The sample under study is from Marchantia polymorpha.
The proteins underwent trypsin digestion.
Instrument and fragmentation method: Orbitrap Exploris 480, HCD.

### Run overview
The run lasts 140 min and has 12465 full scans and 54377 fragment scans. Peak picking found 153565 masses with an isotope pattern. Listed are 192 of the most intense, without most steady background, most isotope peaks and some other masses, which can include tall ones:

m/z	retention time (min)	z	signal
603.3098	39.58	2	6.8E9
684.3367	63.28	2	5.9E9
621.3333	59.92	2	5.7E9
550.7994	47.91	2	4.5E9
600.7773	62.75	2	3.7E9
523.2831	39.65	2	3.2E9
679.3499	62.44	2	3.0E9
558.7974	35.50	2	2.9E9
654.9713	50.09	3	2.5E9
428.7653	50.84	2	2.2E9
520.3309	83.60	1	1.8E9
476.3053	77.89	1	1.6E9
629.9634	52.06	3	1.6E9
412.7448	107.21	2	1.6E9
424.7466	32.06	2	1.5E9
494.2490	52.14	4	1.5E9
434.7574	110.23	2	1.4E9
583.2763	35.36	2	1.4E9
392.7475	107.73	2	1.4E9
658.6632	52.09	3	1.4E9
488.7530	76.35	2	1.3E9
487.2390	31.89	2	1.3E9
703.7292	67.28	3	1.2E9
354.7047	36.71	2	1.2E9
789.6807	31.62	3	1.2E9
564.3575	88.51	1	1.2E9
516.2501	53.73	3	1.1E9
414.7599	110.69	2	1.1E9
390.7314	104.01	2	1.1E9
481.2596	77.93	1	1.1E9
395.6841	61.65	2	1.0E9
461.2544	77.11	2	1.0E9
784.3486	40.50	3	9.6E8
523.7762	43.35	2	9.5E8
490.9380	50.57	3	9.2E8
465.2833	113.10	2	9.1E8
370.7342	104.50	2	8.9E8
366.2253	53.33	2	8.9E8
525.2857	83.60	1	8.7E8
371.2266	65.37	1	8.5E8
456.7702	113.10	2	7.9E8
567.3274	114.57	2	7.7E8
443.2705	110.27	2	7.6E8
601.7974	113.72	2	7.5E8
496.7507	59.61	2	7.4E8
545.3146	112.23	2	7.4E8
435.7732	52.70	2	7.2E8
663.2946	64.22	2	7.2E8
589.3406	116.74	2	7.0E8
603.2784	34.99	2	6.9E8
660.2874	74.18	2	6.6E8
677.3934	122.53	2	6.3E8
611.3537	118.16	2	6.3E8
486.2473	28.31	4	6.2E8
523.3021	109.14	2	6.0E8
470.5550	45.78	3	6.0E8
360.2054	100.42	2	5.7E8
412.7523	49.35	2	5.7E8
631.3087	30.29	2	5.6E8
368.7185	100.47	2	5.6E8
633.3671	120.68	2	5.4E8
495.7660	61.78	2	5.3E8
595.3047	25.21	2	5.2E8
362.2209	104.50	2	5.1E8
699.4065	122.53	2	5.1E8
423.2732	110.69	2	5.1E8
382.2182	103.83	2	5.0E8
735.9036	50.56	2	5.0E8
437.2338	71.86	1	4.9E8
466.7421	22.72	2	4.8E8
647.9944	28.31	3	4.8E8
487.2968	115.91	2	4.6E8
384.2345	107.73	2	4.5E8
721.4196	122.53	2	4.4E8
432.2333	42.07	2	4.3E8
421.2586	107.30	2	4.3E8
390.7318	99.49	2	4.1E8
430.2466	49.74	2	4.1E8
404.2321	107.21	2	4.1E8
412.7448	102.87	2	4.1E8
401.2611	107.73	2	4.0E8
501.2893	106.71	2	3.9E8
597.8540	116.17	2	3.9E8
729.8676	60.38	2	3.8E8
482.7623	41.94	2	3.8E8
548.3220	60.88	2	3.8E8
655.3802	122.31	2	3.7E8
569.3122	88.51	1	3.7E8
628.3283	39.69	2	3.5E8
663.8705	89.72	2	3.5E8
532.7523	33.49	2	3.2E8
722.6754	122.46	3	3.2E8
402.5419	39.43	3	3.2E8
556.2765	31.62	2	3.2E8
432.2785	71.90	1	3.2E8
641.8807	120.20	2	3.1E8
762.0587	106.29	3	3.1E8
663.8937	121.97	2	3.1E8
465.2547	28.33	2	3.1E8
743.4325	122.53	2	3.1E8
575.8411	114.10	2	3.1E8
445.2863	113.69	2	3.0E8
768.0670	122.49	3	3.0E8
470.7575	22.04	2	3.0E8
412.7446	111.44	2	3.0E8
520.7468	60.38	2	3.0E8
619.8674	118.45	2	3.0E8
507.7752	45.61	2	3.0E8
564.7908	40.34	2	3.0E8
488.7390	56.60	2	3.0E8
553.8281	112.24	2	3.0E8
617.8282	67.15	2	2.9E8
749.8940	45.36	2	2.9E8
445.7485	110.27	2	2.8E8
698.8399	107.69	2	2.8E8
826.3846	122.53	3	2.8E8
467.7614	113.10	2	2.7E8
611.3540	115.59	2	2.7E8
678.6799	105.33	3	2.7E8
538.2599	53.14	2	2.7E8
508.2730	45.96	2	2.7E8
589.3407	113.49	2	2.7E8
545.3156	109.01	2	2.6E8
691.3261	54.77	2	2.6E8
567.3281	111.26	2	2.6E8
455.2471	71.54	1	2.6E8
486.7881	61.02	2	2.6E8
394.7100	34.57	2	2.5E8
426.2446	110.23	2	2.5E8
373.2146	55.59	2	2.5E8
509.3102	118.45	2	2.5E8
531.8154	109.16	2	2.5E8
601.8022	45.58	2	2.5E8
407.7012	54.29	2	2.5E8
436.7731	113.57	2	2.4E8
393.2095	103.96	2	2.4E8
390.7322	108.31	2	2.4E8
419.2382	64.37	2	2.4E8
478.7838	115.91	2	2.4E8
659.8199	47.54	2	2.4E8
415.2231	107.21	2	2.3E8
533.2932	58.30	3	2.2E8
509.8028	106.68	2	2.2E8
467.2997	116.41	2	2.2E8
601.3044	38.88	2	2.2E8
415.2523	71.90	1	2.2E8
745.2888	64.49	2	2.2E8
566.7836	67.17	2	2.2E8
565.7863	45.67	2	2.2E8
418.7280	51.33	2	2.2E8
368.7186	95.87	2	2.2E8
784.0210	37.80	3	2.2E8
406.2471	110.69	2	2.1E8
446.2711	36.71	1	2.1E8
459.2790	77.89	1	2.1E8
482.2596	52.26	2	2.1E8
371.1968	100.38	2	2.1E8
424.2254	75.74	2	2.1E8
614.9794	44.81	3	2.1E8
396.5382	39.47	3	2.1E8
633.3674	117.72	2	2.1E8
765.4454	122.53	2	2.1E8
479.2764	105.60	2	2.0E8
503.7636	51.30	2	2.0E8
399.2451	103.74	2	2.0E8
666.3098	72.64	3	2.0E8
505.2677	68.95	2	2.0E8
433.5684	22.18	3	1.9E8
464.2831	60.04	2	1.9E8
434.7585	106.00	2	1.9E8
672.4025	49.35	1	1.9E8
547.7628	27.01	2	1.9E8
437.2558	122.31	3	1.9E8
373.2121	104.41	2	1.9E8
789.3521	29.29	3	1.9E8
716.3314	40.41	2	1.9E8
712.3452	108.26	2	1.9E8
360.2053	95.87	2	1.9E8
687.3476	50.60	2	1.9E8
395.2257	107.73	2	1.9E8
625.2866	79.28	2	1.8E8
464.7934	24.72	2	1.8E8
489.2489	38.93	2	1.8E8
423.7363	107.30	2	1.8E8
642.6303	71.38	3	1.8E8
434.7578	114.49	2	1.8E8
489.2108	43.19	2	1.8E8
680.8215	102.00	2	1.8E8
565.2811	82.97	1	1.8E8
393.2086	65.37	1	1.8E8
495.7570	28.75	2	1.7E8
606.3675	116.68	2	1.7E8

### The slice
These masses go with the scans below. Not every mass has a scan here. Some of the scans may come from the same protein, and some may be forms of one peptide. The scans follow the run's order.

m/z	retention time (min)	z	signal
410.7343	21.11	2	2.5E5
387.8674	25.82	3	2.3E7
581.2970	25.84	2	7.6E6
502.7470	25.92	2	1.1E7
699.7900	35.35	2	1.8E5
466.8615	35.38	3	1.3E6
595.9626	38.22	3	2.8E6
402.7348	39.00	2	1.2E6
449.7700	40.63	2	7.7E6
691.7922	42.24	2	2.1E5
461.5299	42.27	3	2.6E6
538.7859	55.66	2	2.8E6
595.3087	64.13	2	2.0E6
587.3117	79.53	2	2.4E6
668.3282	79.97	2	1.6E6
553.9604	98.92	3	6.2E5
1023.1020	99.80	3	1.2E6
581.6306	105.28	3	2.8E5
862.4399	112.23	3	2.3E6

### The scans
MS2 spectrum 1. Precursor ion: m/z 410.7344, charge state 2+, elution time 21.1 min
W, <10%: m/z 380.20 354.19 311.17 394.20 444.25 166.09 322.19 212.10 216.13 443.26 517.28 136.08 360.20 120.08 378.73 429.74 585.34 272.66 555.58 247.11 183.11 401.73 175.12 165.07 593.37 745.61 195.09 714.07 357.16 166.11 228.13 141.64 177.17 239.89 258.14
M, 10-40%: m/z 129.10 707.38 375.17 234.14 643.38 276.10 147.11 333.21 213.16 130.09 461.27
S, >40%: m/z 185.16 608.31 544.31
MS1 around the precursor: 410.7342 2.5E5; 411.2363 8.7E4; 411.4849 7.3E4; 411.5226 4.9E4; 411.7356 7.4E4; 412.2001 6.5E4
Identified fragments: 147.11: y1 +K | 234.14: y2 +S | 333.21: y3 +V | 461.27: y4 +Q | 608.31: y5 +M(+15.99) | 707.38: y6 +V | 354.19: y6^2 | 213.16: b2 +LV | 360.20: b3 +M(+15.99) | 129.10: y1-H2O | 130.09: y1-NH3 | 216.13: y2-H2O | 443.26: y4-H2O | 444.25: y4-NH3 | 544.31: y5-CH4SO | 643.38: y6-CH4SO | 322.19: y6-CH4SO^2 | 185.16: a2 | 378.73: parent-CH4SO^2 | 401.73: parent-H2O^2 | 228.13: int(QV) | 247.11: int(VM(+15.99)) | 276.10: int(M(+15.99)Q) | 375.17: int(VM(+15.99)Q)
Suggested sequence: LVM(+15.99)QVSK - 0.99
From: LysM domain-containing protein (AXG93_4448s1050, A0A176VD03)

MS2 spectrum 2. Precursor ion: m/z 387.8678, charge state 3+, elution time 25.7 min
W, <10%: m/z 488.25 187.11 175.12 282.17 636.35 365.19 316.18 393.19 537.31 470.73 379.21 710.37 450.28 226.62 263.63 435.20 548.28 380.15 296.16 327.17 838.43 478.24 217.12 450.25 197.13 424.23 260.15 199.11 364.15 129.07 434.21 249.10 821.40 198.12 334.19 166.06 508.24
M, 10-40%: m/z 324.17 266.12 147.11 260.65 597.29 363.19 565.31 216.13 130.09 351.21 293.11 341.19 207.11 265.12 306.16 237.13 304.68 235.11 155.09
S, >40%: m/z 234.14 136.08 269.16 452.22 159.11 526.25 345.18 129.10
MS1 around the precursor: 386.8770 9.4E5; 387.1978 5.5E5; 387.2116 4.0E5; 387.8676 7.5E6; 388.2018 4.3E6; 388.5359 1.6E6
Identified fragments: 147.11: y1 +K | 234.14: y2 +S | 363.19: y3 +E | 526.25: y4 +Y | 263.63: y4^2 | 597.29: y5 +A | 710.37: y6 +I | 838.43: y7 +Q | 488.25: y8^2 +H | 187.11: b2 +SV | 324.17: b3 +H | 452.22: b4 +Q | 226.62: b4^2 | 565.31: b5 +I | 636.35: b6 +A | 508.24: b9^2 +YES | 129.10: y1-H2O | 130.09: y1-NH3 | 216.13: y2-H2O | 217.12: y2-NH3 | 345.18: y3-H2O | 821.40: y7-NH3 | 306.16: b3-H2O | 434.21: b4-H2O | 435.20: b4-NH3 | 548.28: b5-NH3 | 159.11: a2 | 424.23: a4 | 537.31: a5 | 207.11: int(AY-CO) | 235.11: int(AY) | 237.13: int(VH) | 265.12: int(YE-CO) | 266.12: int(HQ) | 293.11: int(YE) | 364.15: int(AYE) | 365.19: int(VHQ) | 379.21: int(HQI) | 380.15: int(YES) | 450.25: int(HQIA) | 136.08: immonium Y
Suggested sequence: SVHQIAYESK - 0.99
From: LysM domain-containing protein (AXG93_4448s1050, A0A176VD03)

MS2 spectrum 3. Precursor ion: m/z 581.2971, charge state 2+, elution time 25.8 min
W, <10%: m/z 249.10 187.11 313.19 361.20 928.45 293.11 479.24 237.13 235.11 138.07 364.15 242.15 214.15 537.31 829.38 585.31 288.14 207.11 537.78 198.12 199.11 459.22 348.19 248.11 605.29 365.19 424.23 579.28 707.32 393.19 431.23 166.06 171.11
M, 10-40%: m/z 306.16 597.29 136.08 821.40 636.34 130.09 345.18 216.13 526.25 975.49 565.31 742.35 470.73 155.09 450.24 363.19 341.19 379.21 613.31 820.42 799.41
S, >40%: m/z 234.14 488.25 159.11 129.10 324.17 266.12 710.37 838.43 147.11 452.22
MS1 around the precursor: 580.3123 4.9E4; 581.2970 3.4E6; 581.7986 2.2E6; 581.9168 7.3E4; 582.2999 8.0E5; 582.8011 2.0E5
Same neutral mass as scan 2, in a different charge state and at about the same time. The peaks in common include scan 2's y1, y2, y3, y4, y5, y6, y7 and y8^2.
Identified fragments: 147.11: y1 +K | 234.14: y2 +S | 363.19: y3 +E | 526.25: y4 +Y | 597.29: y5 +A | 710.37: y6 +I | 838.43: y7 +Q | 975.49: y8 +H | 488.25: y8^2 | 537.78: y9^2 +V | 187.11: b2 +SV | 324.17: b3 +H | 452.22: b4 +Q | 565.31: b5 +I | 636.34: b6 +A | 799.41: b7 +Y | 928.45: b8 +E | 129.10: y1-H2O | 130.09: y1-NH3 | 216.13: y2-H2O | 345.18: y3-H2O | 579.28: y5-H2O | 820.42: y7-H2O | 821.40: y7-NH3 | 479.24: y8-H2O^2 | 306.16: b3-H2O | 159.11: a2 | 424.23: a4 | 537.31: a5 | 207.11: int(AY-CO) | 214.15: int(QI-CO) | 235.11: int(AY) | 237.13: int(VH) | 242.15: int(QI) | 266.12: int(HQ) | 293.11: int(YE) | 313.19: int(QIA) | 348.19: int(IAY) | 364.15: int(AYE) | 365.19: int(VHQ) | 379.21: int(HQI) | 450.24: int(HQIA) | 136.08: immonium Y
Suggested sequence: SVHQIAYESK - 0.99
From: LysM domain-containing protein (AXG93_4448s1050, A0A176VD03)

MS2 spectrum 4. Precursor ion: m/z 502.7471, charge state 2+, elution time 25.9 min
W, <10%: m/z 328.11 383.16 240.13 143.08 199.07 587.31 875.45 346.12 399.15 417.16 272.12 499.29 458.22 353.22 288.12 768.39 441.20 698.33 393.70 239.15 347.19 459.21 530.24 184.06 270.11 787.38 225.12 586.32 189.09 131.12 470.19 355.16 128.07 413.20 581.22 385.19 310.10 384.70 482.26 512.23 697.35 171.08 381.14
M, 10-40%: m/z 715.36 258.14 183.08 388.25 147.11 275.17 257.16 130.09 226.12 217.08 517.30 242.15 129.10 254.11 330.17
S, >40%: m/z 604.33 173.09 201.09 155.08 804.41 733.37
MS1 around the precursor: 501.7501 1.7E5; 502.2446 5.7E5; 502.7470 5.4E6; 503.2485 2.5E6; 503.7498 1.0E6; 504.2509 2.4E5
Identified fragments: 147.11: y1 +K | 275.17: y2 +Q | 388.25: y3 +L | 517.30: y4 +E | 604.33: y5 +S | 733.37: y6 +E | 804.41: y7 +A | 875.45: y8 +A | 201.09: b2 +EA | 272.12: b3 +A | 129.10: y1-H2O | 130.09: y1-NH3 | 257.16: y2-H2O | 258.14: y2-NH3 | 499.29: y4-H2O | 586.32: y5-H2O | 587.31: y5-NH3 | 715.36: y6-H2O | 787.38: y7-NH3 | 393.70: y7-H2O^2 | 183.08: b2-H2O | 254.11: b3-H2O | 383.16: b4-H2O | 470.19: b5-H2O | 173.09: a2 | 143.08: int(AA) | 189.09: int(ES-CO) | 199.07: int(ES-H2O) | 217.08: int(ES) | 242.15: int(LQ) | 270.11: int(AES-H2O) | 288.12: int(AES) | 328.11: int(ESE-H2O) | 330.17: int(SEL) | 346.12: int(ESE) | 417.16: int(AESE) | 458.22: int(SELQ) | 459.21: int(ESEL)
Suggested sequence: EAAESELQK - 0.99
From: LysM domain-containing protein (AXG93_4448s1050, A0A176VD03)

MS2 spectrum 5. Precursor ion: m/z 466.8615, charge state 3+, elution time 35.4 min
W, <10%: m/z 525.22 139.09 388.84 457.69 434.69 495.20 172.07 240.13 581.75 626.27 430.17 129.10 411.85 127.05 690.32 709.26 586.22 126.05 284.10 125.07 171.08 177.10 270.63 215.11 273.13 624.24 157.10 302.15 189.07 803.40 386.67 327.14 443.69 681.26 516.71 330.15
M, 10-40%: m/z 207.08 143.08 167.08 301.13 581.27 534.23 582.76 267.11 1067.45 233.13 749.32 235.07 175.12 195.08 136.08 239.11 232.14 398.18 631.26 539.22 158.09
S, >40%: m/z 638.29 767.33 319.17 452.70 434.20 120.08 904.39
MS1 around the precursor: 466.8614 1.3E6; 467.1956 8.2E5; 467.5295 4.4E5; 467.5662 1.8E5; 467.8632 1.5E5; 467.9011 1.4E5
Identified fragments: 175.12: y1 +R | 232.14: y2 +G | 319.17: y3 +S | 434.20: y4 +D | 581.27: y5 +F | 638.29: y6 +G | 767.33: y7 +E | 904.39: y8 +H | 452.70: y8^2 | 1067.45: y9 +Y | 534.23: y9^2 | 582.76: y10^2 +P | 388.84: y10^3 | 626.27: y11^2 +S | 235.07: b2 +M(+15.99)S | 158.09: y1-NH3 | 215.11: y2-NH3 | 302.15: y3-NH3 | 749.32: y7-H2O | 443.69: y8-H2O^2 | 525.22: y9-H2O^2 | 171.08: b2-CH4SO | 207.08: a2 | 239.11: int(HE-CO) | 267.11: int(HE) | 273.13: int(YH-CO) | 301.13: int(YH) | 398.18: int(PYH) | 430.17: int(YHE) | 120.08: immonium F | 136.08: immonium Y
Suggested sequence: M(+15.99)SPYHEGFDSGR - 0.99
From: LysM domain-containing protein (AXG93_4448s1050, A0A176VD03)

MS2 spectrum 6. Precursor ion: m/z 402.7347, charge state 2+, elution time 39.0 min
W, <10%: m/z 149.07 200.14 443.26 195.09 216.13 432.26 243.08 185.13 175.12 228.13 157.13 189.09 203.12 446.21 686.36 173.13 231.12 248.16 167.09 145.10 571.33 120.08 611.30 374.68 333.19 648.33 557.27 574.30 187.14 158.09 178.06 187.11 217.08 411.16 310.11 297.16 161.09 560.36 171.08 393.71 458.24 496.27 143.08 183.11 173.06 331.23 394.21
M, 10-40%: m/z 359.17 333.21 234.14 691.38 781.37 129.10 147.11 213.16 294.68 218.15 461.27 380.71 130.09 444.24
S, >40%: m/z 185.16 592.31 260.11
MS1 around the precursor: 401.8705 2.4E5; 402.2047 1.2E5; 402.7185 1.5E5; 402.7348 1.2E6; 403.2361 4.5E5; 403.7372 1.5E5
Against scan 1, the neutral mass is about 16.00 Da lighter. Recurring here: that scan's b2, y1, y2, y3 and y4. Moved by the same mass: scan 1's y5 to 592.31, y6 to 691.38.
Identified fragments: 147.11: y1 +K | 234.14: y2 +S | 333.21: y3 +V | 461.27: y4 +Q | 592.31: y5 +M | 691.38: y6 +V | 213.16: b2 +LV | 571.33: b5 +MQV | 129.10: y1-H2O | 130.09: y1-NH3 | 216.13: y2-H2O | 443.26: y4-H2O | 444.24: y4-NH3 | 574.30: y5-H2O | 185.16: a2 | 187.11: int(VS) | 200.14: int(QV-CO) | 203.12: int(VM-CO) | 228.13: int(QV) | 231.12: int(VM) | 260.11: int(MQ) | 359.17: int(VMQ) | 446.21: int(MQVS) | 458.24: int(VMQV)
Suggested sequence: LVMQVSK - 0.99
From: LysM domain-containing protein (AXG93_4448s1050, A0A176VD03)

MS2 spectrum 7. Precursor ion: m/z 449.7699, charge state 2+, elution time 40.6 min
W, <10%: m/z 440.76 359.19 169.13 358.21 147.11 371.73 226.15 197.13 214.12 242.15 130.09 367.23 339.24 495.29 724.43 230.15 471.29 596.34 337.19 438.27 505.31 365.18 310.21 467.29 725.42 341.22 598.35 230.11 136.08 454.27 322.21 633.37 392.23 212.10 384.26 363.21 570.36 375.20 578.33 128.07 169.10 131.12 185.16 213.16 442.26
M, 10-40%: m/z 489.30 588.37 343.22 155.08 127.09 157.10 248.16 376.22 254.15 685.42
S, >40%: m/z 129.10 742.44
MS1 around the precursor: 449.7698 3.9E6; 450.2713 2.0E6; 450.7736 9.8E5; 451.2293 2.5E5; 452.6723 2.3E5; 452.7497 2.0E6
Identified fragments: 147.11: y1 +K | 248.16: y2 +T | 376.22: y3 +Q | 489.30: y4 +L | 588.37: y5 +V | 685.42: y6 +P | 343.22: y6^2 | 742.44: y7 +G | 371.73: y7^2 | 157.10: b2 +GV | 214.12: b3 +G | 130.09: y1-NH3 | 230.15: y2-H2O | 358.21: y3-H2O | 359.19: y3-NH3 | 471.29: y4-H2O | 570.36: y5-H2O | 724.43: y7-H2O | 725.42: y7-NH3 | 363.21: y7-NH3^2 | 392.23: b5-H2O | 505.31: b6-H2O | 633.37: b7-H2O | 129.10: a2 | 440.76: parent-H2O^2 | 127.09: int(GP-CO) | 155.08: int(GP) | 169.13: int(PV-CO) | 185.16: int(VL-CO) | 197.13: int(PV) | 212.10: int(QT-H2O) | 213.16: int(VL) | 230.11: int(QT) | 242.15: int(LQ) | 254.15: int(VGP) | 310.21: int(PVL) | 341.22: int(VLQ) | 367.23: int(GPVL) | 438.27: int(PVLQ) | 442.26: int(VLQT)
Suggested sequence: GVGPVLQTK - 0.99
From: LysM domain-containing protein (AXG93_4448s1050, A0A176VD03)

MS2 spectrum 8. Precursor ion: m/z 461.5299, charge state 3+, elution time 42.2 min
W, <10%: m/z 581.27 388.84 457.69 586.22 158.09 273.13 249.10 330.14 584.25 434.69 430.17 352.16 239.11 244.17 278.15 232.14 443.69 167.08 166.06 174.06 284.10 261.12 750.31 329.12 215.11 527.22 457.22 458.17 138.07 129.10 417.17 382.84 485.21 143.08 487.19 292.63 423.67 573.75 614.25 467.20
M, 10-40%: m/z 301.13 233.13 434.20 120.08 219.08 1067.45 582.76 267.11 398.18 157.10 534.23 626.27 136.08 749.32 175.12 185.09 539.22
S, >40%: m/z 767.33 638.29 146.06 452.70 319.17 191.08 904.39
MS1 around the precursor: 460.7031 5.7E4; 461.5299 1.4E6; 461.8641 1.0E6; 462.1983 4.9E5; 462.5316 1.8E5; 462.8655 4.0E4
Relative to scan 5, the neutral mass is about 15.99 Da lighter. Recurring here: scan 5's y7, y8, y8^2, y9, y9^2, y10^2, y10^3 and y11^2. Moved by the same mass: scan 5's b2 to 219.08.
Identified fragments: 175.12: y1 +R | 232.14: y2 +G | 319.17: y3 +S | 434.20: y4 +D | 581.27: y5 +F | 638.29: y6 +G | 767.33: y7 +E | 904.39: y8 +H | 452.70: y8^2 | 1067.45: y9 +Y | 534.23: y9^2 | 582.76: y10^2 +P | 388.84: y10^3 | 626.27: y11^2 +S | 219.08: b2 +MS | 158.09: y1-NH3 | 215.11: y2-NH3 | 417.17: y4-NH3 | 749.32: y7-H2O | 443.69: y8-H2O^2 | 573.75: y10-H2O^2 | 191.08: a2 | 157.10: int(SP-CO) | 167.08: int(SP-H2O) | 185.09: int(SP) | 233.13: int(PY-CO) | 239.11: int(HE-CO) | 249.10: int(HE-H2O) | 261.12: int(PY) | 267.11: int(HE) | 273.13: int(YH-CO) | 301.13: int(YH) | 398.18: int(PYH) | 430.17: int(YHE) | 485.21: int(SPYH) | 487.19: int(YHEG) | 527.22: int(PYHE) | 584.25: int(PYHEG) | 120.08: immonium F | 136.08: immonium Y
Suggested sequence: MSPYHEGFDSGR - 0.99
From: LysM domain-containing protein (AXG93_4448s1050, A0A176VD03)

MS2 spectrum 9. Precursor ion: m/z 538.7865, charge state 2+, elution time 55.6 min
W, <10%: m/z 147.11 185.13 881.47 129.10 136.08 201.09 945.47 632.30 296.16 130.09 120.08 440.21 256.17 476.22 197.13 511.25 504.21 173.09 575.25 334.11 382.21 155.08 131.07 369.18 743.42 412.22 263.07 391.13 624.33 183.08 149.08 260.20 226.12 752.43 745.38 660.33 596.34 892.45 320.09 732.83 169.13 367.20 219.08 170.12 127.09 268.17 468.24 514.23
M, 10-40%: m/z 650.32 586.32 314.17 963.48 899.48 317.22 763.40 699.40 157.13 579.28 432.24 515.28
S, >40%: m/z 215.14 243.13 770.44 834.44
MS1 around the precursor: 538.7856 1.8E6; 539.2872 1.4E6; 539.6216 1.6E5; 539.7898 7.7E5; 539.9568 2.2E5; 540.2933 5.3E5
Identified fragments: 147.11: y1 +K | 260.20: y2 +L | 317.22: y3 +G | 432.24: y4 +D | 579.28: y5 +M(+15.99) | 650.32: y6 +A | 763.40: y7 +L | 382.21: y7^2 | 834.44: y8 +A | 963.48: y9 +E | 243.13: b2 +IE | 314.17: b3 +A | 129.10: y1-H2O | 130.09: y1-NH3 | 515.28: y5-CH4SO | 586.32: y6-CH4SO | 632.30: y6-H2O | 699.40: y7-CH4SO | 745.38: y7-H2O | 770.44: y8-CH4SO | 899.48: y9-CH4SO | 945.47: y9-H2O | 296.16: b3-H2O | 215.14: a2 | 157.13: int(AL-CO) | 173.09: int(EA-CO) | 183.08: int(EA-H2O) | 185.13: int(AL) | 201.09: int(EA) | 219.08: int(AM(+15.99)) | 256.17: int(ALA) | 263.07: int(M(+15.99)D) | 320.09: int(M(+15.99)DG) | 334.11: int(AM(+15.99)D) | 391.13: int(AM(+15.99)DG)
Suggested sequence: IEALAM(+15.99)DGLK - 0.99
From: LysM domain-containing protein (AXG93_4448s1050, A0A176VD03)

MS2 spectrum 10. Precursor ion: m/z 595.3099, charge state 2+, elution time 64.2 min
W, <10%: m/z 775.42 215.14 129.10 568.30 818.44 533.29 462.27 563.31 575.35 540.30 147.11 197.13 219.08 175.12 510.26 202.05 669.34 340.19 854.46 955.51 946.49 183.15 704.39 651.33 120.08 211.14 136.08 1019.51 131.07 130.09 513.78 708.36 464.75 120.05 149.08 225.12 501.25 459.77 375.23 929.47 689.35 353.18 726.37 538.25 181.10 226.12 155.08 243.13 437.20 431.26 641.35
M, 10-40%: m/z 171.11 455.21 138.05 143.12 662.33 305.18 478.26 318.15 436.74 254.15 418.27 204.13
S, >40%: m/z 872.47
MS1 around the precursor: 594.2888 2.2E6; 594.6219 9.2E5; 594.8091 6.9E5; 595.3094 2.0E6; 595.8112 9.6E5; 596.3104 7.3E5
Identified fragments: 147.11: y1 +K | 204.13: y2 +G | 305.18: y3 +T | 418.27: y4 +I | 533.29: y5 +D | 662.33: y6 +E | 775.42: y7 +L | 872.47: y8 +P | 436.74: y8^2 | 1019.51: y9 +M(+15.99) | 510.26: y9^2 | 171.11: b2 +VA | 318.15: b3 +M(+15.99) | 129.10: y1-H2O | 130.09: y1-NH3 | 854.46: y8-H2O | 955.51: y9-CH4SO | 478.26: y9-CH4SO^2 | 501.25: y9-H2O^2 | 254.15: b3-CH4SO | 708.36: b7-CH4SO | 143.12: a2 | 563.31: parent-CH4SO^2 | 183.15: int(PL-CO) | 197.13: int(IT-H2O) | 211.14: int(PL) | 215.14: int(IT) | 219.08: int(AM(+15.99)) | 225.12: int(LE-H2O) | 243.13: int(LE) | 340.19: int(PLE) | 455.21: int(PLED) | 568.30: int(PLEDI) | 669.34: int(PLEDIT)
Suggested sequence: VAM(+15.99)PLEDITGK - 0.99
From: LysM domain-containing protein (AXG93_4448s1050, A0A176VD03)

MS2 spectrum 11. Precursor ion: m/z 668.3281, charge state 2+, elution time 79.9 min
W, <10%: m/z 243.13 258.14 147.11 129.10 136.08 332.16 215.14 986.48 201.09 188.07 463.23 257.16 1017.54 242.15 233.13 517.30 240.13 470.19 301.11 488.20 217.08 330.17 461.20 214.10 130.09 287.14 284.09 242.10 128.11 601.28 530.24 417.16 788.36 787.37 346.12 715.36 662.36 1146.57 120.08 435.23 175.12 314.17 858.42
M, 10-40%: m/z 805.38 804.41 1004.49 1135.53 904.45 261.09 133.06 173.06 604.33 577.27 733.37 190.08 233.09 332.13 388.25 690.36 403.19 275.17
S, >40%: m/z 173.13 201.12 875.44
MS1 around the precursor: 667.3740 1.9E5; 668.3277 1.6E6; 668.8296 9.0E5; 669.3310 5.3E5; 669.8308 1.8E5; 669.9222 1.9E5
Relative to scan 4, the neutral mass is about 331.16 Da heavier. Recurring here: that scan's y1, y2, y3, y4, y5, y6, y7 and y8.
Identified fragments: 147.11: y1 +K | 275.17: y2 +Q | 388.25: y3 +L | 517.30: y4 +E | 604.33: y5 +S | 733.37: y6 +E | 804.41: y7 +A | 875.44: y8 +A | 1004.49: y9 +E | 1135.53: y10 +M | 201.12: b2 +SI | 332.16: b3 +M | 461.20: b4 +E | 129.10: y1-H2O | 130.09: y1-NH3 | 257.16: y2-H2O | 258.14: y2-NH3 | 715.36: y6-H2O | 858.42: y8-NH3 | 986.48: y9-H2O | 173.13: a2 | 201.09: int(EA) | 215.14: int(EL-CO) | 217.08: int(ES) | 233.09: int(ME-CO) | 242.15: int(LQ) | 243.13: int(EL) | 261.09: int(ME) | 330.17: int(SEL) | 332.13: int(MEA) | 346.12: int(ESE) | 417.16: int(AESE)
Suggested sequence: SIMEAAESELQK - 0.99
From: LysM domain-containing protein (AXG93_4448s1050, A0A176VD03)

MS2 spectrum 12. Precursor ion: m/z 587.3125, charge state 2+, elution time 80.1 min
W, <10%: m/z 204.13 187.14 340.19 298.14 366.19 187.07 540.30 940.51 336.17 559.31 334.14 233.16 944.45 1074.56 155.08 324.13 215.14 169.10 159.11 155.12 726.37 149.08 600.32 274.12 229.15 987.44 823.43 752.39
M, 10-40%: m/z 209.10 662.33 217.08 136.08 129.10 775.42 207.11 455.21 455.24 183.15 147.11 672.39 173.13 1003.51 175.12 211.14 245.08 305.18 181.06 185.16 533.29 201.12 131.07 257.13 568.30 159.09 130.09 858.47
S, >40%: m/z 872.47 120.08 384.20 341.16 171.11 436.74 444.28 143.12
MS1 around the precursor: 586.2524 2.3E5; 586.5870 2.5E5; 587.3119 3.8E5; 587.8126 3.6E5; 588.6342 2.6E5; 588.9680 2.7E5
Relative to scan 10, the neutral mass is about 15.99 Da lighter. Recurring here: scan 10's y1, y2, y3, y5, y6, y7, y8 and y8^2. Moved by the same mass: scan 10's y9 to 1003.51.
Identified fragments: 147.11: y1 +K | 204.13: y2 +G | 305.18: y3 +T | 533.29: y5 +DI | 662.33: y6 +E | 775.42: y7 +L | 872.47: y8 +P | 436.74: y8^2 | 1003.51: y9 +M | 1074.56: y10 +A | 171.11: b2 +VA | 129.10: y1-H2O | 130.09: y1-NH3 | 143.12: a2 | 340.19: int(PLE) | 455.21: int(PLED) | 568.30: int(PLEDI)
Suggested sequence: VAMPLEDITGK - 0.99
From: LysM domain-containing protein (AXG93_4448s1050, A0A176VD03)

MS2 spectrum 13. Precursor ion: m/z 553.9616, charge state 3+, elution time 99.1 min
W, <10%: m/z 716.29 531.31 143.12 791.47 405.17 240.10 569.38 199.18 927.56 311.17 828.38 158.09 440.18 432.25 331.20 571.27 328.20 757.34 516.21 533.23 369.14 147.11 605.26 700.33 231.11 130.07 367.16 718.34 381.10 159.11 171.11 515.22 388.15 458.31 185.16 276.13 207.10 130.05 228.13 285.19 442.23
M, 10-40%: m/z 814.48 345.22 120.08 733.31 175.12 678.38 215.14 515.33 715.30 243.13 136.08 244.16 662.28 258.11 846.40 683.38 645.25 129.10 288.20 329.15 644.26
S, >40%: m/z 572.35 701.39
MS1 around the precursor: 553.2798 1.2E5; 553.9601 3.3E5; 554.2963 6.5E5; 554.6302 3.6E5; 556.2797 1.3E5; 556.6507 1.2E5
Identified fragments: 175.12: y1 +R | 288.20: y2 +L | 345.22: y3 +G | 458.31: y4 +I | 515.33: y5 +G | 572.35: y6 +G | 701.39: y7 +E | 814.48: y8 +L | 927.56: y9 +L | 276.13: b2 +QF | 405.17: b3 +E | 533.23: b4 +Q | 662.28: b5 +E | 733.31: b6 +A | 846.40: b7 +L | 158.09: y1-NH3 | 328.20: y3-NH3 | 683.38: y7-H2O | 388.15: b3-NH3 | 515.22: b4-H2O | 516.21: b4-NH3 | 644.26: b5-H2O | 645.25: b5-NH3 | 715.30: b6-H2O | 716.29: b6-NH3 | 828.38: b7-H2O | 143.12: int(GI-CO) | 171.11: int(GI) | 215.14: int(LE-CO) | 228.13: int(GGI) | 240.10: int(EQ-H2O) | 243.13: int(LE) | 258.11: int(EQ) | 329.15: int(QEA) | 442.23: int(QEAL) | 120.08: immonium F
Suggested sequence: QFEQEALLEGGIGLR - 0.99
From: LysM domain-containing protein (AXG93_4448s1050, A0A176VD03)

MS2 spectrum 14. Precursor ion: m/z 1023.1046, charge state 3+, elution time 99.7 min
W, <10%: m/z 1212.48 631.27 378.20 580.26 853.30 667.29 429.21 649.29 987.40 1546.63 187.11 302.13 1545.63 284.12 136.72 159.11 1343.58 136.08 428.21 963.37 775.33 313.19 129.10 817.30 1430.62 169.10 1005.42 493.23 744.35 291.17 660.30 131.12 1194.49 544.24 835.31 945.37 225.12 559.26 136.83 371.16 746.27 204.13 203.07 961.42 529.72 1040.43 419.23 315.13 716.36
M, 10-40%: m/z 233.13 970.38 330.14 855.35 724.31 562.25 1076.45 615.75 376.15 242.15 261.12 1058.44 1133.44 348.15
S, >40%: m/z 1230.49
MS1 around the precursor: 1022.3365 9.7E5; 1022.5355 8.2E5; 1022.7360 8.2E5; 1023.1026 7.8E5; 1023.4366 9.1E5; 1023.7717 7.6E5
Identified fragments: 204.13: y2 +GK | 291.17: y3 +S | 378.20: y4 +S | 493.23: y5 +D | 580.26: y6 +S | 667.29: y7 +S | 724.31: y8 +G | 855.35: y9 +M | 970.38: y10 +D | 1133.44: y11 +Y | 1230.49: y12 +P | 615.75: y12^2 | 1343.58: y13 +L | 1430.62: y14 +S | 1545.63: y15 +D | 242.15: b2 +IQ | 313.19: b3 +A | 428.21: b4 +D | 559.26: b5 +M | 660.30: b6 +T | 775.33: b7 +D | 1005.42: b9 +ET | 1076.45: b10 +A | 129.10: y1-H2O | 187.11: y2-NH3 | 562.25: y6-H2O | 1212.48: y12-H2O | 225.12: b2-NH3 | 987.40: b9-H2O | 1058.44: b10-H2O | 169.10: int(AP) | 203.07: int(DS) | 233.13: int(PY-CO) | 261.12: int(PY) | 284.12: int(ETA-H2O) | 302.13: int(ETA) | 315.13: int(QAD) | 330.14: int(PYS-H2O) | 348.15: int(PYS) | 376.15: int(PYD) | 649.29: int(PYSVDS) | 136.08: immonium Y | 1546.63: y15 isotope
Suggested sequence: IQADMTDETAPYSVDSLPYDMGSSDSSGK - 0.99
From: LysM domain-containing protein (AXG93_4448s1050, A0A176VD03)

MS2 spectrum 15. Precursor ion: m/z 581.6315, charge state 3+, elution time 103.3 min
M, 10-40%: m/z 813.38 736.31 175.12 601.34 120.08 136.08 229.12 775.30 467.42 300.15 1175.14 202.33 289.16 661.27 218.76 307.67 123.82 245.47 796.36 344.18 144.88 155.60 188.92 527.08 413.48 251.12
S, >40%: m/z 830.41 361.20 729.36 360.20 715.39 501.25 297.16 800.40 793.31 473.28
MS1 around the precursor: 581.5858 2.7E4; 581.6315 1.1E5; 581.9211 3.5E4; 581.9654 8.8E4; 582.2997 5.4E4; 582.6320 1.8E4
Identified fragments: 175.12: y1 +R | 289.16: y2 +N | 360.20: y3 +A | 473.28: y4 +L | 601.34: y5 +Q | 715.39: y6 +N | 830.41: y7 +D | 297.16: b3 +PAQ | 501.25: b5 +GF | 729.36: b7 +LD | 800.40: b8 +A | 813.38: y7-NH3 | 229.12: int(LD) | 300.15: int(LDA) | 120.08: immonium F
Suggested sequence: PAQGFLDAIDNQLANR - 0.99
From: LysM domain-containing protein (AXG93_4448s1050, A0A176VD03)

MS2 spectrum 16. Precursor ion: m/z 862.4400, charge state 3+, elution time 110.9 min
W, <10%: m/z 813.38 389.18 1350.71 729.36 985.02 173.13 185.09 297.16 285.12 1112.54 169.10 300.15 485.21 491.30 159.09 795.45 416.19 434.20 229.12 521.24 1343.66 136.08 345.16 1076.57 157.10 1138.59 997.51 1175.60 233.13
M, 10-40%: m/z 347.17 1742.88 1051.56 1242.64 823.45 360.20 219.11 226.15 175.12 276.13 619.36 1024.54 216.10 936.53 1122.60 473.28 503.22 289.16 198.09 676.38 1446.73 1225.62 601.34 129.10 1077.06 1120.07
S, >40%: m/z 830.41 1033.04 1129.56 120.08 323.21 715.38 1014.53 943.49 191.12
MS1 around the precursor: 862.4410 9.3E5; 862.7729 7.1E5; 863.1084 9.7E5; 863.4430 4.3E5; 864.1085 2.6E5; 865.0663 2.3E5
Against scan 15, the neutral mass is about 842.43 Da heavier. The peaks in common include that scan's y1, y2, y3, y4, y5, y6 and y7. Shifted by that mass: scan 15's b5 to 1343.66 (b13 here).
Identified fragments: 175.12: y1 +R | 289.16: y2 +N | 360.20: y3 +A | 473.28: y4 +L | 601.34: y5 +Q | 715.38: y6 +N | 830.41: y7 +D | 943.49: y8 +I | 1014.53: y9 +A | 1129.56: y10 +D | 1242.64: y11 +L | 1446.73: y13 +GF | 1742.88: y16 +PAQ | 1033.04: y19^2 +PPK | 1120.07: y21^2 +SS | 219.11: b2 +AF | 347.17: b3 +Q | 434.20: b4 +S | 521.24: b5 +S | 1343.66: b13 | 813.38: y7-NH3 | 997.51: y9-NH3 | 1112.54: y10-NH3 | 1225.62: y11-NH3 | 1024.54: y19-NH3^2 | 416.19: b4-H2O | 503.22: b5-H2O | 191.12: a2 | 157.10: int(SP-CO) | 169.10: int(PA) | 185.09: int(SP) | 198.09: int(QS-H2O) | 216.10: int(QS) | 226.15: int(PK) | 229.12: int(LD) | 276.13: int(FQ) | 297.16: int(PAQ) | 300.15: int(LDA) | 323.21: int(PPK) | 491.30: int(PPKPA) | 619.36: int(PPKPAQ) | 120.08: immonium F
Suggested sequence: AFQSSPPKPAQGFLDAIDNQLANR - 0.99
From: LysM domain-containing protein (AXG93_4448s1050, A0A176VD03)

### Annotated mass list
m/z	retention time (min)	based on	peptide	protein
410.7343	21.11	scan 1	LVM(+15.99)QVSK	LysM domain-containing protein (A0A176VD03)
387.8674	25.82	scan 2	SVHQIAYESK	LysM domain-containing protein (A0A176VD03)
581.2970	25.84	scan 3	SVHQIAYESK	LysM domain-containing protein (A0A176VD03)
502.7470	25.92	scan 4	EAAESELQK	LysM domain-containing protein (A0A176VD03)
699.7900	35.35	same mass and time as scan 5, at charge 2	M(+15.99)SPYHEGFDSGR	LysM domain-containing protein (A0A176VD03)
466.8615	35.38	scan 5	M(+15.99)SPYHEGFDSGR	LysM domain-containing protein (A0A176VD03)
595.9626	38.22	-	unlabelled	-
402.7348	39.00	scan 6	LVMQVSK	LysM domain-containing protein (A0A176VD03)
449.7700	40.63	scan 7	GVGPVLQTK	LysM domain-containing protein (A0A176VD03)
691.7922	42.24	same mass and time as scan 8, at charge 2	MSPYHEGFDSGR	LysM domain-containing protein (A0A176VD03)
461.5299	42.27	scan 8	MSPYHEGFDSGR	LysM domain-containing protein (A0A176VD03)
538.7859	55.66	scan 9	IEALAM(+15.99)DGLK	LysM domain-containing protein (A0A176VD03)
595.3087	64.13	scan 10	VAM(+15.99)PLEDITGK	LysM domain-containing protein (A0A176VD03)
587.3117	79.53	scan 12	VAMPLEDITGK	LysM domain-containing protein (A0A176VD03)
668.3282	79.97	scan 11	SIMEAAESELQK	LysM domain-containing protein (A0A176VD03)
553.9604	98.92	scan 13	QFEQEALLEGGIGLR	LysM domain-containing protein (A0A176VD03)
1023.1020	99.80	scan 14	IQADMTDETAPYSVDSLPYDMGSSDSSGK	LysM domain-containing protein (A0A176VD03)
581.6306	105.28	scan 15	PAQGFLDAIDNQLANR	LysM domain-containing protein (A0A176VD03)
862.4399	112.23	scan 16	AFQSSPPKPAQGFLDAIDNQLANR	LysM domain-containing protein (A0A176VD03)

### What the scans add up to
- Scans 1, 2, 3, 4, 5, 6, 7, 8, 9, 10, 11, 12, 13, 14, 15 and 16: 12 peptides of LysM domain-containing protein (AXG93_4448s1050, A0A176VD03). These scans cover residues 1132-1146, 1190-1201, 1233-1256, 1267-1275, 1296-1302, 1335-1355, 1377-1388 and 1430-1468 of its 1783 residues.